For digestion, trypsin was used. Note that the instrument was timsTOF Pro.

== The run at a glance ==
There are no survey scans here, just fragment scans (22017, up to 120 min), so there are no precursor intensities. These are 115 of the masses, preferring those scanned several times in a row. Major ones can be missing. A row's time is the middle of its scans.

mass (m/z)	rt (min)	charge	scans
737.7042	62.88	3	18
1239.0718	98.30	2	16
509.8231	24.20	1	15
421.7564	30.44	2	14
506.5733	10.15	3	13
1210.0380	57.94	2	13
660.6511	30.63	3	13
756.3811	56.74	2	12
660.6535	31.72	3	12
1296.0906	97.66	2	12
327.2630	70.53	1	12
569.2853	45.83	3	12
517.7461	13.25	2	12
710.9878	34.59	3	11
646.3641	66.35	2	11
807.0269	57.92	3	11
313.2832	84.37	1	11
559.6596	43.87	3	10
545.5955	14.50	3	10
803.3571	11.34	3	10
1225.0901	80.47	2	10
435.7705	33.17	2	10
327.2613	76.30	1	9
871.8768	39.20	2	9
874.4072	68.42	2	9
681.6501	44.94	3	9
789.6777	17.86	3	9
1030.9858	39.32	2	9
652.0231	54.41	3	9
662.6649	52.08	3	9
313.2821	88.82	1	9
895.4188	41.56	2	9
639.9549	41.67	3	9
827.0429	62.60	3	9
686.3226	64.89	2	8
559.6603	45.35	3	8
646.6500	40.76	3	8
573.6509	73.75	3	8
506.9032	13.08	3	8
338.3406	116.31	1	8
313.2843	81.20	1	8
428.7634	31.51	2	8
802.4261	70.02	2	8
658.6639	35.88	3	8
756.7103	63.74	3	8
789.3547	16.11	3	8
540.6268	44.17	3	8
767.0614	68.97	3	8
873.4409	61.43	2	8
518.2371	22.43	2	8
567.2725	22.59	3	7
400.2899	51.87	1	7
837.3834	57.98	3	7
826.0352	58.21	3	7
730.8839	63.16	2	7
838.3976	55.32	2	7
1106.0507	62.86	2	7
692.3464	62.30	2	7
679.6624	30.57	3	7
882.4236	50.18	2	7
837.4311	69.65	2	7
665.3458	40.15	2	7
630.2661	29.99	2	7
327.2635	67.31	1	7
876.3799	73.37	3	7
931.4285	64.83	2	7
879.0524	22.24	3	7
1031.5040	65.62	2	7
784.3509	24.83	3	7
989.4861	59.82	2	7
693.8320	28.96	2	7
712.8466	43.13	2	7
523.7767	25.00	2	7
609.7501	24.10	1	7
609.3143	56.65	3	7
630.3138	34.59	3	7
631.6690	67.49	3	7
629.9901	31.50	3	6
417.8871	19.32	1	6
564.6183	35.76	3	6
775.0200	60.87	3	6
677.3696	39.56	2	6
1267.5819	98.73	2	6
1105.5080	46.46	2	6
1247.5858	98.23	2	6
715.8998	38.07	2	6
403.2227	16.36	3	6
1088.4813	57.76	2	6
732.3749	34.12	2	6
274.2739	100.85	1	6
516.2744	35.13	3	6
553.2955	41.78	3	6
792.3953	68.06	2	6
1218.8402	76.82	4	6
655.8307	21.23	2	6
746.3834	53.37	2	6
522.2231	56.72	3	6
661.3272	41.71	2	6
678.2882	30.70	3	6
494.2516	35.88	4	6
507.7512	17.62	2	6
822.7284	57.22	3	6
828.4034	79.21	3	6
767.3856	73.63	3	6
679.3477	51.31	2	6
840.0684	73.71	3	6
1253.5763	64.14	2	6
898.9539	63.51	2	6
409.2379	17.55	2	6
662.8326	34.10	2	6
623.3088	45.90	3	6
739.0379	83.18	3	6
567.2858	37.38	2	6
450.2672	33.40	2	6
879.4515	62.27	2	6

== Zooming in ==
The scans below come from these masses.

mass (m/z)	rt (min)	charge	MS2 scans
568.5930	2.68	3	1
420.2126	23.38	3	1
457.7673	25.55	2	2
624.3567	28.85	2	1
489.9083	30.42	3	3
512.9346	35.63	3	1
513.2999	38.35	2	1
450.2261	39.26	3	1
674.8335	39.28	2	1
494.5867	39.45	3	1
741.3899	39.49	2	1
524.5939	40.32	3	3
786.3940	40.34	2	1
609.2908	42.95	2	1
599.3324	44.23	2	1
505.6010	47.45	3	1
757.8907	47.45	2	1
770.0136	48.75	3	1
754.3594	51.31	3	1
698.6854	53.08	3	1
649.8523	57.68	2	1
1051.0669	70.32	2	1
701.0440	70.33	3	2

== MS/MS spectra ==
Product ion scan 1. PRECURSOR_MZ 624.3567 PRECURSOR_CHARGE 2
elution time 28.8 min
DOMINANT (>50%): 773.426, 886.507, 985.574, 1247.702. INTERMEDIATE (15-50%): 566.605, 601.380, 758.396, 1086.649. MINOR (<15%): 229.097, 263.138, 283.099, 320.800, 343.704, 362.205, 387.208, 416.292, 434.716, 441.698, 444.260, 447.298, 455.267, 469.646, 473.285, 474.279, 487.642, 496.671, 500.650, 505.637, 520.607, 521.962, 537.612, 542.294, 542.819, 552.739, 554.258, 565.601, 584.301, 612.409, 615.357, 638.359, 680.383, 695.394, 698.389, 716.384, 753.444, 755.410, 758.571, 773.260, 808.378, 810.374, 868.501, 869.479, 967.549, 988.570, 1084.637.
Assignment: YVVLGDGQIRK, probability 0.99
Peak annotations: 1247.70 prec, 773.43 y7, 985.57 y9, 886.51 y8, 601.38 y5, 362.21 b3, 868.50 y8-H2O, 387.21 y7^2+, 542.82 y10^2+, 615.36 prec-H2O^2+, 263.14 b2, 542.29 b10-H2O^2+, 1084.64 y10, 755.41 y7-H2O, 967.55 y9-H2O, 455.27 internal GQIR, 698.39 y6-H2O, 869.48 y8-NH3, 416.29 y3

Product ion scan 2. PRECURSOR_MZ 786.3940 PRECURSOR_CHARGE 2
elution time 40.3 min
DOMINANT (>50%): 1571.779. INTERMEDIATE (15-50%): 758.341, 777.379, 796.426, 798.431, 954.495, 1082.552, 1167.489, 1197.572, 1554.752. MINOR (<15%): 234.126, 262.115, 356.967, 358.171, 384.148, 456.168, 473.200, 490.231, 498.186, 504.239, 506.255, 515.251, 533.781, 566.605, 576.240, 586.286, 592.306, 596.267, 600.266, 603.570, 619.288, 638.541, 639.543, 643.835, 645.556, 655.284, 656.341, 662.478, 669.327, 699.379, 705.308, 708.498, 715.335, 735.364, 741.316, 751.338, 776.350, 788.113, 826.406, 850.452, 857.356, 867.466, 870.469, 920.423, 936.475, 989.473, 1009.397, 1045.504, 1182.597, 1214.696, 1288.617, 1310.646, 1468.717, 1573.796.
Assignment: NFLDQSAPLASGSHK, probability 0.99
Peak annotations: 1571.78 prec, 796.43 y8, 1197.57 y12, 954.50 y10, 777.38 prec-H2O^2+, 1082.55 y11, 758.34 b7-H2O, 490.23 b4, 586.29 y6, 1310.65 y13, 234.13 a2, 867.47 y9, 776.35 b7, 473.20 b4-NH3, 515.25 y5, 600.27 b5-H2O, 850.45 y9-NH3, 262.12 b2, 1288.62 b13, 705.31 b6, 936.48 y10-H2O, 504.24 internal FLDQ, 699.38 y7, 358.17 b3-NH3

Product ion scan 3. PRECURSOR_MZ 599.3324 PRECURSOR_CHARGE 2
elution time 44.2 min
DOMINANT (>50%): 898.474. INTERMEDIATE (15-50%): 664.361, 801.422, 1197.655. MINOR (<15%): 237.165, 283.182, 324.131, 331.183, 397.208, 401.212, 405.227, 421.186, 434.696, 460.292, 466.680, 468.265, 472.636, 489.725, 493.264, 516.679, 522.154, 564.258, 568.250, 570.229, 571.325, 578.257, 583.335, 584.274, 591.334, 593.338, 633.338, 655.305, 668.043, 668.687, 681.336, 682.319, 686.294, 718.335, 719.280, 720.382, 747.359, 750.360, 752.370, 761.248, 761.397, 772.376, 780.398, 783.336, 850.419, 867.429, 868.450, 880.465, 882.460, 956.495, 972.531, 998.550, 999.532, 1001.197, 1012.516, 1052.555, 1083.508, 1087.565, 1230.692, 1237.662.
Assignment: VTVPHADFLAK, probability 0.99
Peak annotations: 898.47 y8, 1197.66 prec, 801.42 y7, 664.36 y6, 880.47 y8-H2O, 867.43 b8, 681.34 internal PHADFL, 568.25 internal PHADF, 401.21 y7^2+, 324.13 internal HAD, 460.29 y4-H2O

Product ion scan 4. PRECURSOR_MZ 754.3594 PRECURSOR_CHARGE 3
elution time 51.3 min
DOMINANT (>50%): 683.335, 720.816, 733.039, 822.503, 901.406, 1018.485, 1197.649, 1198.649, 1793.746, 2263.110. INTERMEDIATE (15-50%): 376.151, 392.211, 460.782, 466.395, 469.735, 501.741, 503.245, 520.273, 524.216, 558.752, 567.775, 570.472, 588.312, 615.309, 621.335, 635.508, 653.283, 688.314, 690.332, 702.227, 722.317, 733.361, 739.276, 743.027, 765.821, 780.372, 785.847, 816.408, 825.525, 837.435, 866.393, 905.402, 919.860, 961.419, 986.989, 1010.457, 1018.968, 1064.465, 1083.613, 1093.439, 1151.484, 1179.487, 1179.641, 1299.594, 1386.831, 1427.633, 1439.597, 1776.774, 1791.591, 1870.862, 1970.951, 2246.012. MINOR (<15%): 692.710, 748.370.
Assignment: ILIKPGAEPYDYM(+15.99)AYQTGSK, probability 0.90
Peak annotations: 901.41 y8, 822.50 b8, 1793.75 y16, 733.04 prec-CH4SO^3+, 683.34 y6, 1198.65 b11 isotope, 1197.65 b11, 1179.49 y10, 520.27 y5, 524.22 y9-NH3^2+, 1776.77 y16-NH3, 1064.47 y9, 1970.95 b17, 961.42 y17^2+, 1179.64 b11-H2O, 1439.60 y12, 503.25 y5-NH3, 392.21 y4, 376.15 internal PYD, 748.37 prec-H2O^3+

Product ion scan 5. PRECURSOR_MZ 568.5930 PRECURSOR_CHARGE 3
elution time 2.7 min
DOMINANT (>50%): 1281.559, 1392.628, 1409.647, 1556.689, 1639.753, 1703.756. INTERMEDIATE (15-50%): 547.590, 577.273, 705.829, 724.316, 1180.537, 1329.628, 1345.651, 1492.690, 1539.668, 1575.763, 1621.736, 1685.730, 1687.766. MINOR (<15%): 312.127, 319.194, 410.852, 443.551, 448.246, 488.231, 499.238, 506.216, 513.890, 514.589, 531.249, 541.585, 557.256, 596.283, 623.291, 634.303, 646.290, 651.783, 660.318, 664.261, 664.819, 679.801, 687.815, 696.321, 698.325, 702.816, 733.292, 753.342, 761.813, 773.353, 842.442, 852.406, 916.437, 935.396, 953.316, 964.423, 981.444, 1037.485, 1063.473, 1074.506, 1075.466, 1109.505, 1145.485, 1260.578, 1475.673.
Assignment: FM(+15.99)QTAQEKM(+15.99)EEATK, probability 0.99
Peak annotations: 1703.76 prec, 1556.69 y13, 1409.65 y12, 1392.63 y12-NH3, 1492.69 y13-CH4SO, 724.32 y6, 1539.67 b13-H2O, 1345.65 y12-CH4SO, 1180.54 y10, 577.27 y5, 981.44 y8, 696.32 y12-H2O^2+, 660.32 y6-CH4SO, 448.25 y4, 531.25 b5-CH4SO, 852.41 y7, 1109.51 y9, 1063.47 b9-CH4SO, 964.42 y8-NH3, 319.19 y3

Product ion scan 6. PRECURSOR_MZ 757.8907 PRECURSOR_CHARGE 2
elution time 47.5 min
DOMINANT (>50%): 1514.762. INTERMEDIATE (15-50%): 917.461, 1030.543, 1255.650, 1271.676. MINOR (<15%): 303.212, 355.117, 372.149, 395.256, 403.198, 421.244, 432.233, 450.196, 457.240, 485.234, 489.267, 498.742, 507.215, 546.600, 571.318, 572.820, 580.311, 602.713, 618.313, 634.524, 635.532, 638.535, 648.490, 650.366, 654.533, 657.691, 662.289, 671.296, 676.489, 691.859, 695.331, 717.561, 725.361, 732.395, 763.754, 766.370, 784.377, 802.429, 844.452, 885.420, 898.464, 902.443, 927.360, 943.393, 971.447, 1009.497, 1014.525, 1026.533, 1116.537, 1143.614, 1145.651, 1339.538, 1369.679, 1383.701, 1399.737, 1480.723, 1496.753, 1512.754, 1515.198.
Assignment: DQQIIDAIEGERK, probability 0.99
Peak annotations: 1514.76 prec, 1030.54 y9, 917.46 y8, 1271.68 y11, 802.43 y7, 485.23 b4, 1143.61 y10, 372.15 b3, 618.31 y5, 1399.74 y12, 489.27 y4, 355.12 b3-NH3, 580.31 b5-H2O, 784.38 b7, 691.86 y12-NH3^2+, 766.37 b7-H2O, 695.33 b6-H2O, 303.21 y2

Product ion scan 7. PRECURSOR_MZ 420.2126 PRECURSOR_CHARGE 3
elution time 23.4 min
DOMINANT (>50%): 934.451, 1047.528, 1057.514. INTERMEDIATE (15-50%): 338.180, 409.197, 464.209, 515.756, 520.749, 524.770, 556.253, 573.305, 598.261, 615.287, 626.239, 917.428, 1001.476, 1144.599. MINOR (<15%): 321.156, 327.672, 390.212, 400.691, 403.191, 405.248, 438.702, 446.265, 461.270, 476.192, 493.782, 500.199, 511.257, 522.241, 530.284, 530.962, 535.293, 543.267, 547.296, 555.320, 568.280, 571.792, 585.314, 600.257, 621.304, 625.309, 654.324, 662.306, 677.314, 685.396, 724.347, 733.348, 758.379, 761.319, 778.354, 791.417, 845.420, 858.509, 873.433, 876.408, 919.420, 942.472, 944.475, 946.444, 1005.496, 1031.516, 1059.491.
Assignment: NPIRYNYYR, probability 0.90
Peak annotations: 1047.53 y7, 934.45 y6, 1144.60 y8, 917.43 y6-NH3, 338.18 y2, 598.26 y4-NH3, 615.29 y4, 515.76 y7-NH3^2+, 547.30 internal IRYN, 761.32 y5-NH3, 778.35 y5, 321.16 y2-NH3

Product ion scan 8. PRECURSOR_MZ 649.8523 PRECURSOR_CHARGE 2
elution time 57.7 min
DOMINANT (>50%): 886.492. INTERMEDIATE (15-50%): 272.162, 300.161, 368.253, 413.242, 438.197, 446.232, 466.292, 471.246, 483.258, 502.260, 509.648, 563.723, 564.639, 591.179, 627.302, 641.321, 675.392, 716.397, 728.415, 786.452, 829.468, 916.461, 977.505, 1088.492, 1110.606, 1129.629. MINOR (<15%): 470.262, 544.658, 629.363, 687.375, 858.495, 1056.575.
Assignment: GIELGLSGNITPK, probability 0.90
Peak annotations: 886.49 y9, 829.47 y8, 300.16 b3, 272.16 a3, 716.40 y7, 1110.61 y11-H2O, 413.24 b4, 629.36 y6, 470.26 b5

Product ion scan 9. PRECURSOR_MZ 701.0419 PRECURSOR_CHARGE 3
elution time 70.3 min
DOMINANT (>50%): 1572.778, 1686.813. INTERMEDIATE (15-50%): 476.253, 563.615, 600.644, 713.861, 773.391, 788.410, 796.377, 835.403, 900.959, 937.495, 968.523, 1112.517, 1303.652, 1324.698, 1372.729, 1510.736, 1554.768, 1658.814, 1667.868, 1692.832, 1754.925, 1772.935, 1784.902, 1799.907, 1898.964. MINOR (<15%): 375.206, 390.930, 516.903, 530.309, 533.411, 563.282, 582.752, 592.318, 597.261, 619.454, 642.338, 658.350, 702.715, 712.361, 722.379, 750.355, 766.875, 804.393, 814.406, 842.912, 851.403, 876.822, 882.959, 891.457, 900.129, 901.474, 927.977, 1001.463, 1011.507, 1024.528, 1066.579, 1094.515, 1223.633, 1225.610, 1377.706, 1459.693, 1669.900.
Assignment: VQFTVTTGQKGPQAENIVAL, probability 0.99
Peak annotations: 1686.81 b16, 1572.78 b15, 1372.73 b13, 1799.91 b17, 1554.77 b15-H2O, 1898.96 b18, 476.25 b4, 835.40 b16-NH3^2+, 937.50 y18^2+, 1324.70 y13, 713.86 b14-NH3^2+, 375.21 b3, 722.38 b14^2+, 891.46 b17-H2O^2+, 658.35 b6-H2O

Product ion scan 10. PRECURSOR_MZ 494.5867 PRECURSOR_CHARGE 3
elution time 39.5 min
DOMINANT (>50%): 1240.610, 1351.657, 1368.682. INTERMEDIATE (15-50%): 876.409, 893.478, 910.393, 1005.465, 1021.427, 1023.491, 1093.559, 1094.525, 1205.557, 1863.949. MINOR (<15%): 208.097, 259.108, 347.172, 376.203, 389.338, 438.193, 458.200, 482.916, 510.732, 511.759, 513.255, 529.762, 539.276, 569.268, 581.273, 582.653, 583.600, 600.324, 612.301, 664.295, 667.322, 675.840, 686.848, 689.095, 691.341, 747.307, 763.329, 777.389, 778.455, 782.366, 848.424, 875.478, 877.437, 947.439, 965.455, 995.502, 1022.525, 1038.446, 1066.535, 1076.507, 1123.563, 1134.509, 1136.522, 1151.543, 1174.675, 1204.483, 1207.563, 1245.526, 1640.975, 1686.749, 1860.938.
Assignment: LQFAEDRYQIAK, probability 0.90
Peak annotations: 1240.61 y10, 1351.66 y11-NH3, 1368.68 y11, 1093.56 y9, 893.48 y7, 1023.49 b8, 1005.47 b8-H2O, 511.76 y8^2+, 1022.53 y8, 675.84 y11-H2O^2+, 1151.54 b9, 612.30 y10-NH3^2+, 347.17 internal QFA, 1134.51 b9-NH3, 778.46 y6, 875.48 y7-H2O

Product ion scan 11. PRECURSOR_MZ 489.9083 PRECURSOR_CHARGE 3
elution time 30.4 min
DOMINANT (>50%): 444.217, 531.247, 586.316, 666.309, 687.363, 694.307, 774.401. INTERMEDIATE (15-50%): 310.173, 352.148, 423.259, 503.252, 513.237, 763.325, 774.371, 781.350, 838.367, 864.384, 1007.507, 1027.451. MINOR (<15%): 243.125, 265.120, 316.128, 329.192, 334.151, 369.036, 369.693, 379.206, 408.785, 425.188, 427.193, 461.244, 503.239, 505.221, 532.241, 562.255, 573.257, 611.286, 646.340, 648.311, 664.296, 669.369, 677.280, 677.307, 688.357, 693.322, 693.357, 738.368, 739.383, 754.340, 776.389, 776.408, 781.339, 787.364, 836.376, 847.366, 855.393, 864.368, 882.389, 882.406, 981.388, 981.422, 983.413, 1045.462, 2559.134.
Assignment: unidentified

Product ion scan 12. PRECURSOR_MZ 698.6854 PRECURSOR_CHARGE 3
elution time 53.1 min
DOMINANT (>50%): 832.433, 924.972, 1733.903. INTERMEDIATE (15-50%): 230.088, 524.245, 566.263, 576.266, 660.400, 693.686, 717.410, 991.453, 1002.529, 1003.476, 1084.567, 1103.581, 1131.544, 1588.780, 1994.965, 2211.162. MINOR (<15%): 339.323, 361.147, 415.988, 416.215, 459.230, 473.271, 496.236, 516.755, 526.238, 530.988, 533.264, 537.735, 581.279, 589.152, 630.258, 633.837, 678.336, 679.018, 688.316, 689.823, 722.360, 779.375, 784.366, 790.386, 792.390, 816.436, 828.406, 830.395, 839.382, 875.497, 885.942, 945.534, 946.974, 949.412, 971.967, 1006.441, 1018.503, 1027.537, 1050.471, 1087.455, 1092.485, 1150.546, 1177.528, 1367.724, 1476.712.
Assignment: VM(+15.99)NPDRVYTGIDGSDVVLK, probability 0.99
Peak annotations: 1733.90 y16, 832.43 y8, 1994.97 y18, 991.45 b8, 1103.58 y11, 566.26 b10-H2O^2+, 1002.53 y10, 1131.54 b10-H2O, 717.41 y7, 660.40 y6, 828.41 b7, 496.24 b8^2+, 473.27 y9^2+, 633.84 y12^2+, 945.53 y9, 361.15 b3

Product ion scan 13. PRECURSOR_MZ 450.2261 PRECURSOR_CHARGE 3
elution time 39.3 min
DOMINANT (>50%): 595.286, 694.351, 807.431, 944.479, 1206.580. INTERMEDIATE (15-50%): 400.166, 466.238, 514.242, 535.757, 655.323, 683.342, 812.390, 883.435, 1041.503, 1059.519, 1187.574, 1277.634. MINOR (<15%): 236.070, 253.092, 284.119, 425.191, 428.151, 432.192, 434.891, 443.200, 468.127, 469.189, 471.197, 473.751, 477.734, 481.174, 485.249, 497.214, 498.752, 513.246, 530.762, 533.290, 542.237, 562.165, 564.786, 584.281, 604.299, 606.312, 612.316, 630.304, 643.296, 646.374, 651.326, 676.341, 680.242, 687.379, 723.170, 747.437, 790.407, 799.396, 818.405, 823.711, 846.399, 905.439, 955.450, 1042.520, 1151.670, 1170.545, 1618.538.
Assignment: AAFDHIVEYQR, probability 0.99
Peak annotations: 807.43 y6, 944.48 y7, 1206.58 y9, 595.29 y4, 694.35 y5, 1277.63 y10, 466.24 y3, 1059.52 y8, 655.32 b6, 883.44 b8, 1041.50 y8-H2O, 514.24 a5, 630.30 y10-H2O^2+, 253.09 internal DH, 471.20 internal AFDH, 542.24 b5, 790.41 y6-NH3, 513.25 internal FDHI, 676.34 y5-H2O

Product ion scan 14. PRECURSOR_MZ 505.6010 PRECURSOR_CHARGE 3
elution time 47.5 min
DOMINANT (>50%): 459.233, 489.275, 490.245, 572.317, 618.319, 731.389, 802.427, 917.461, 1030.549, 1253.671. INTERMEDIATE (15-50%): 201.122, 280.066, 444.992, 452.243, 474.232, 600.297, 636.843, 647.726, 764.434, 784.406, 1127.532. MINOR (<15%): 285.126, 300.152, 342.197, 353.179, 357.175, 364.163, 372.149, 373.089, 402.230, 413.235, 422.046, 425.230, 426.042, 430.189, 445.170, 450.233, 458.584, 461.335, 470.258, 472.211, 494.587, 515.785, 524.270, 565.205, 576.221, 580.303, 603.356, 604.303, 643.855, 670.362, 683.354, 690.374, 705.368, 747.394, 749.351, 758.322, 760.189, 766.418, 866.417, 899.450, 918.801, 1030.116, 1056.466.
The same neutral mass as scan 6, at another charge and at about the same time. Shared peaks include that scan's b3, y4, y5, y7, y8 and y9.
Assignment: DQQIIDAIEGERK, probability 0.99
Peak annotations: 618.32 y5, 1030.55 y9, 1253.67 y11-H2O, 802.43 y7, 731.39 y6, 489.28 y4, 917.46 y8, 459.23 y8^2+, 572.32 y10^2+, 600.30 y5-H2O, 450.23 y8-H2O^2+, 515.79 y9^2+, 300.15 internal IDA, 372.15 b3, 899.45 y8-H2O, 472.21 internal EGER, 413.24 internal IIDA, 470.26 internal QIID, 580.30 b5-H2O

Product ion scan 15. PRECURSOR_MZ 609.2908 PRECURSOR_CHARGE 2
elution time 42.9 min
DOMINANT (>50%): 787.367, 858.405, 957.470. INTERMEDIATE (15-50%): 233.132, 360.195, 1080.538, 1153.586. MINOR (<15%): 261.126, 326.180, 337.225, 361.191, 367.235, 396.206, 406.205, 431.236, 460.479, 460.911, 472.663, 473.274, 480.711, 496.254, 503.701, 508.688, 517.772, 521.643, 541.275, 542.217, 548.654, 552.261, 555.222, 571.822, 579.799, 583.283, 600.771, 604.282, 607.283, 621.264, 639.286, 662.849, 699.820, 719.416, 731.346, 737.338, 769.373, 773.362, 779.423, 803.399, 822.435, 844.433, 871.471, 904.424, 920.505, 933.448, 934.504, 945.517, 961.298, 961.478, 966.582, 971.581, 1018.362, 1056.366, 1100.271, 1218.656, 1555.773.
Assignment: M(+15.99)IVAGFSAYSR, probability 0.90
Peak annotations: 858.41 y8, 957.47 y9, 787.37 y7, 360.20 b3, 233.13 a2, 583.28 y5, 261.13 b2, 367.24 b4-CH4SO, 496.25 y4, 431.24 b4, 769.37 y7-H2O

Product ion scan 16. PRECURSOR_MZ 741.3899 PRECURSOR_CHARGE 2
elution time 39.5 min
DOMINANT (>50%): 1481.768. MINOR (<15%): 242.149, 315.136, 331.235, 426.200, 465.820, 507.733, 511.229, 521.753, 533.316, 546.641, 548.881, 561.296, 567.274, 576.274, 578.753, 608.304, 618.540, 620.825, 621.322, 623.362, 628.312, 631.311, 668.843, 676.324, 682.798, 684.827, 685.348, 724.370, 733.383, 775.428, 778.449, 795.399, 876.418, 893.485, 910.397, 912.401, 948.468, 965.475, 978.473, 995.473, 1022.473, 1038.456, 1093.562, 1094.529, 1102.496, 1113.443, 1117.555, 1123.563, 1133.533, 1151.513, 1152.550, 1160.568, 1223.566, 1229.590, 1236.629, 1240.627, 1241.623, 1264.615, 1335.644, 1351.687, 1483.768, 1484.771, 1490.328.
Same neutral mass as scan 10, at another charge and at about the same time. The peaks in common include that scan's y6, y7, y9 and y10.
Assignment: LQFAEDRYQIAK, probability 0.99
Peak annotations: 1481.77 prec, 1093.56 y9, 1264.62 b10, 1240.63 y10, 893.49 y7, 1335.64 b11, 242.15 b2, 1351.69 y11-NH3, 1236.63 a10, 778.45 y6, 676.32 y11-NH3^2+, 567.27 b9-H2O^2+, 1133.53 b9-H2O, 576.27 b9^2+, 331.24 y3, 620.83 y10^2+

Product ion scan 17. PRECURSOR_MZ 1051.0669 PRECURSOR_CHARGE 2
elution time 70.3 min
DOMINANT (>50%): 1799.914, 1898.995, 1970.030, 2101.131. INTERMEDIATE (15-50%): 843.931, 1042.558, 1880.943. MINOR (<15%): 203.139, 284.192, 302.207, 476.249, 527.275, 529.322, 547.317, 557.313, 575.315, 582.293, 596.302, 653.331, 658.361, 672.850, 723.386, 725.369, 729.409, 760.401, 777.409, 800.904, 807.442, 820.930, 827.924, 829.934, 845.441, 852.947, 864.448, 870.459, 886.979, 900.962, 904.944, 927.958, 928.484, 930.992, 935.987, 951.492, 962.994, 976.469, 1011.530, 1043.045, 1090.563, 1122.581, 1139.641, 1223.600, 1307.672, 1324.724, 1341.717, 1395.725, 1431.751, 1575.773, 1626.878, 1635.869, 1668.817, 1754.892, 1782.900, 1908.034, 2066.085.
The same neutral mass as scan 9, in a different charge state and at about the same time. Recurring here: scan 9's b4, b17, b18 and y13.
Assignment: VQFTVTTGQKGPQAENIVAL, probability 0.99
Peak annotations: 2101.13 prec, 1799.91 b17, 1899.00 b18, 1970.03 b19, 1042.56 prec-NH3^2+, 843.93 b16^2+, 1668.82 b16-H2O, 1011.53 y10, 928.48 y18-H2O^2+, 1139.64 y11, 557.31 b5-H2O, 1782.90 b17-NH3, 658.36 b6-H2O, 777.41 b7, 1324.72 y13, 476.25 b4, 575.32 b5, 760.40 b7-NH3, 203.14 y2, 302.21 y3, 729.41 y7, 1307.67 y13-NH3

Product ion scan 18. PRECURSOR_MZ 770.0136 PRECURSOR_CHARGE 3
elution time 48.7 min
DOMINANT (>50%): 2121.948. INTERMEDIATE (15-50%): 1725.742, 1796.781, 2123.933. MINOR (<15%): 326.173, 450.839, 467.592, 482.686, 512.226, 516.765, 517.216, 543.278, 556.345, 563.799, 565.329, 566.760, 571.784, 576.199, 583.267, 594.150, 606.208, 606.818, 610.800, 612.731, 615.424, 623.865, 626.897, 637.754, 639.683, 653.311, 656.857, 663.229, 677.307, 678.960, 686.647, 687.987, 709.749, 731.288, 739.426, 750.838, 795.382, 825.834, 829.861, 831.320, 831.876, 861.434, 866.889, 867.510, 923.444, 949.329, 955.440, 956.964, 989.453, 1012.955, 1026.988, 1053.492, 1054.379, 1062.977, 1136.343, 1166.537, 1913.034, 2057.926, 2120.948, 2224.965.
Assignment: GEPDIAPEM(+15.99)WSNSM(+15.99)REALDK, probability 0.90
Peak annotations: 2121.95 y18, 1796.78 y15, 1725.74 y14, 955.44 y16^2+, 512.23 b5, 1166.54 y10, 1012.96 y17^2+, 583.27 b6

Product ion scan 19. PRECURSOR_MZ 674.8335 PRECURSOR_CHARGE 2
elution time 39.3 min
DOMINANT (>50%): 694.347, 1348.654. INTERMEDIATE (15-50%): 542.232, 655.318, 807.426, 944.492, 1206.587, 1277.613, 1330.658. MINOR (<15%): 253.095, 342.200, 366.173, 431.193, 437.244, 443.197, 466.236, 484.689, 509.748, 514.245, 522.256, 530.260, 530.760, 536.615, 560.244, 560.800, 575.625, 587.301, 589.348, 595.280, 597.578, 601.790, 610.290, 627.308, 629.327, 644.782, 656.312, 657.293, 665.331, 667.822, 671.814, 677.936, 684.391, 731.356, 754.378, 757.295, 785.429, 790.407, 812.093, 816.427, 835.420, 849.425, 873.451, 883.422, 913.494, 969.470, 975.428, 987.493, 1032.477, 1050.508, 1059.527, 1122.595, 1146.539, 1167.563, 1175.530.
Same neutral mass as scan 13, in a different charge state and at about the same time. The peaks in common include that scan's y3, y4, y5, y6, y7, y8, y9 and y10.
Assignment: AAFDHIVEYQR, probability 0.99
Peak annotations: 1348.65 prec, 694.35 y5, 944.49 y7, 1206.59 y9, 807.43 y6, 1277.61 y10, 655.32 b6, 542.23 b5, 595.28 y4, 754.38 b7, 1059.53 y8, 883.42 b8, 466.24 y3, 790.41 y6-NH3, 366.17 internal DHI, 530.26 y8^2+, 342.20 internal IVE

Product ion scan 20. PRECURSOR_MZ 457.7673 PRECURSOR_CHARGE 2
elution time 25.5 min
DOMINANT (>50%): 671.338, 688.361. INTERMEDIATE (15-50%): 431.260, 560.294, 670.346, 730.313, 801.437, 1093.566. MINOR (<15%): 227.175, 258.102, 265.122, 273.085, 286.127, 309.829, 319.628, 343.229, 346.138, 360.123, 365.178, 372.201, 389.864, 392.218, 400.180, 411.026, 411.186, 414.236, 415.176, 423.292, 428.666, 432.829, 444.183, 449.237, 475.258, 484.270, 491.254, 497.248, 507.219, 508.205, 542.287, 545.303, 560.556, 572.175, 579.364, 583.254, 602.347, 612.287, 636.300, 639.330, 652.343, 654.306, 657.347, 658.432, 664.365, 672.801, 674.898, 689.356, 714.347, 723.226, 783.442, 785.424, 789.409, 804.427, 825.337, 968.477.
Assignment: LLQELGNK, probability 0.95
Peak annotations: 688.36 y6, 671.34 y6-NH3, 560.29 y5, 801.44 y7, 670.35 y6-H2O, 431.26 y4, 392.22 y7-H2O^2+, 542.29 y5-H2O, 227.18 b2, 783.44 y7-H2O, 484.27 b4, 414.24 y4-NH3

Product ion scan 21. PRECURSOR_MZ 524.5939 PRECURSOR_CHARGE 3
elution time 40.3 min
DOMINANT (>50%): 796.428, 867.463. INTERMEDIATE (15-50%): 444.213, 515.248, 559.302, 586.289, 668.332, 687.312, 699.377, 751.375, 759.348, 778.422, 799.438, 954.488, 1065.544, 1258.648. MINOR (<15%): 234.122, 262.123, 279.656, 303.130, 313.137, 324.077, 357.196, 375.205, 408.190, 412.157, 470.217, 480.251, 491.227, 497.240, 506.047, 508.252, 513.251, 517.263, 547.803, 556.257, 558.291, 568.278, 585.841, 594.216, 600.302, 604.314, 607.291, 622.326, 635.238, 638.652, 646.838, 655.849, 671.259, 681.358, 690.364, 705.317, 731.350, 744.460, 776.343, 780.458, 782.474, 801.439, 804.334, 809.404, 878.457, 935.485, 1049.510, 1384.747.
The same neutral mass as scan 2, at another charge and at about the same time. Shared peaks include that scan's b6, b7, y5, y6, y7, y8, y9 and y10.
Assignment: NFLDQSAPLASGSHK, probability 0.99
Peak annotations: 796.43 y8, 867.46 y9, 586.29 y6, 699.38 y7, 515.25 y5, 1065.54 y11-NH3, 687.31 b6-H2O, 778.42 y8-H2O, 954.49 y10, 705.32 b6, 646.84 y13-H2O^2+, 375.21 b3, 303.13 internal ASGS, 497.24 y5-H2O, 681.36 y7-H2O, 568.28 y6-H2O, 357.20 b3-H2O, 262.12 b2, 776.34 b7, 234.12 a2, 655.85 y13^2+

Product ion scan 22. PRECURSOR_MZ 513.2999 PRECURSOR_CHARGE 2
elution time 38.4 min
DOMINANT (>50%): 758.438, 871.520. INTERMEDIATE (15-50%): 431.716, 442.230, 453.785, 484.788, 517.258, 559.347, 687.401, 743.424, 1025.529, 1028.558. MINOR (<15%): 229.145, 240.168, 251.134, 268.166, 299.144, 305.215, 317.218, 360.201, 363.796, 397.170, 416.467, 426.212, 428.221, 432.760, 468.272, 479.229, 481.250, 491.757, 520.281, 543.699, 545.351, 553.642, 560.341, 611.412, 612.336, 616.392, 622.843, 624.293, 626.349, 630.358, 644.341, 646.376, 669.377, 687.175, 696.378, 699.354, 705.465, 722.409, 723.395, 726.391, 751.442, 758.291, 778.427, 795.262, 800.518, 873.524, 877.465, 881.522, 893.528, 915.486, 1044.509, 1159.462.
Assignment: GPIAQIEAVK, probability 0.99
Peak annotations: 758.44 y7, 871.52 y8, 687.40 y6, 559.35 y5, 484.79 y9^2+, 442.23 internal AQIE, 317.22 y3, 268.17 b3, 240.17 a3

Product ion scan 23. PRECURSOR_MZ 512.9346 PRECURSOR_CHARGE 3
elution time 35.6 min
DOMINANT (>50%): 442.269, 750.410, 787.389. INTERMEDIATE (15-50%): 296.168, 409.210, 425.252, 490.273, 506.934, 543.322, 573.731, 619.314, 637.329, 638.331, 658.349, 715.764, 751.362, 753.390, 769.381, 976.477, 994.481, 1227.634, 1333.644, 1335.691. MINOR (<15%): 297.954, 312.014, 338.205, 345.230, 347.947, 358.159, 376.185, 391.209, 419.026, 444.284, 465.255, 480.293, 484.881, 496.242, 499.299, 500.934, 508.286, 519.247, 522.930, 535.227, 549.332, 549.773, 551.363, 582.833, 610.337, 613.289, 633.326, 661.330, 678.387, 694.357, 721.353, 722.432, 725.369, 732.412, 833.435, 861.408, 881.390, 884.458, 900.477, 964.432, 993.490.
Assignment: IGHTVELEDTPAVR, probability 0.99
Peak annotations: 750.41 b7, 787.39 y7, 658.35 y6, 619.31 b6-H2O, 506.93 prec-H2O^3+, 425.25 y4-NH3, 994.48 b9, 976.48 b9-H2O, 769.38 y7-H2O, 637.33 b6, 543.32 y5, 490.27 b5-H2O, 480.29 a5, 391.21 b4-H2O, 508.29 b5, 900.48 y8, 358.16 internal LED

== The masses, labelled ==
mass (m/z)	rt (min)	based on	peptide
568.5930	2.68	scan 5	FM(+15.99)QTAQEKM(+15.99)EEATK
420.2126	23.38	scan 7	NPIRYNYYR
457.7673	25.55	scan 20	LLQELGNK
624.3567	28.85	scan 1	YVVLGDGQIRK
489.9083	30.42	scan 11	no label
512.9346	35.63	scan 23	IGHTVELEDTPAVR
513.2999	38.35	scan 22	GPIAQIEAVK
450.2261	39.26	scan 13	AAFDHIVEYQR
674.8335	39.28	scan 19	AAFDHIVEYQR
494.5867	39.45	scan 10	LQFAEDRYQIAK
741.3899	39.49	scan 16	LQFAEDRYQIAK
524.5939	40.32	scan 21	NFLDQSAPLASGSHK
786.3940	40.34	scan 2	NFLDQSAPLASGSHK
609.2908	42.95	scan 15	M(+15.99)IVAGFSAYSR
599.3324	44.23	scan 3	VTVPHADFLAK
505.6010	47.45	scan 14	DQQIIDAIEGERK
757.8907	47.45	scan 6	DQQIIDAIEGERK
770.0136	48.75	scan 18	GEPDIAPEM(+15.99)WSNSM(+15.99)REALDK
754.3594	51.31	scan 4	ILIKPGAEPYDYM(+15.99)AYQTGSK
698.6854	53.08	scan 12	VM(+15.99)NPDRVYTGIDGSDVVLK
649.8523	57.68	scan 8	GIELGLSGNITPK
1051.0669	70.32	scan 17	VQFTVTTGQKGPQAENIVAL
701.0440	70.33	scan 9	VQFTVTTGQKGPQAENIVAL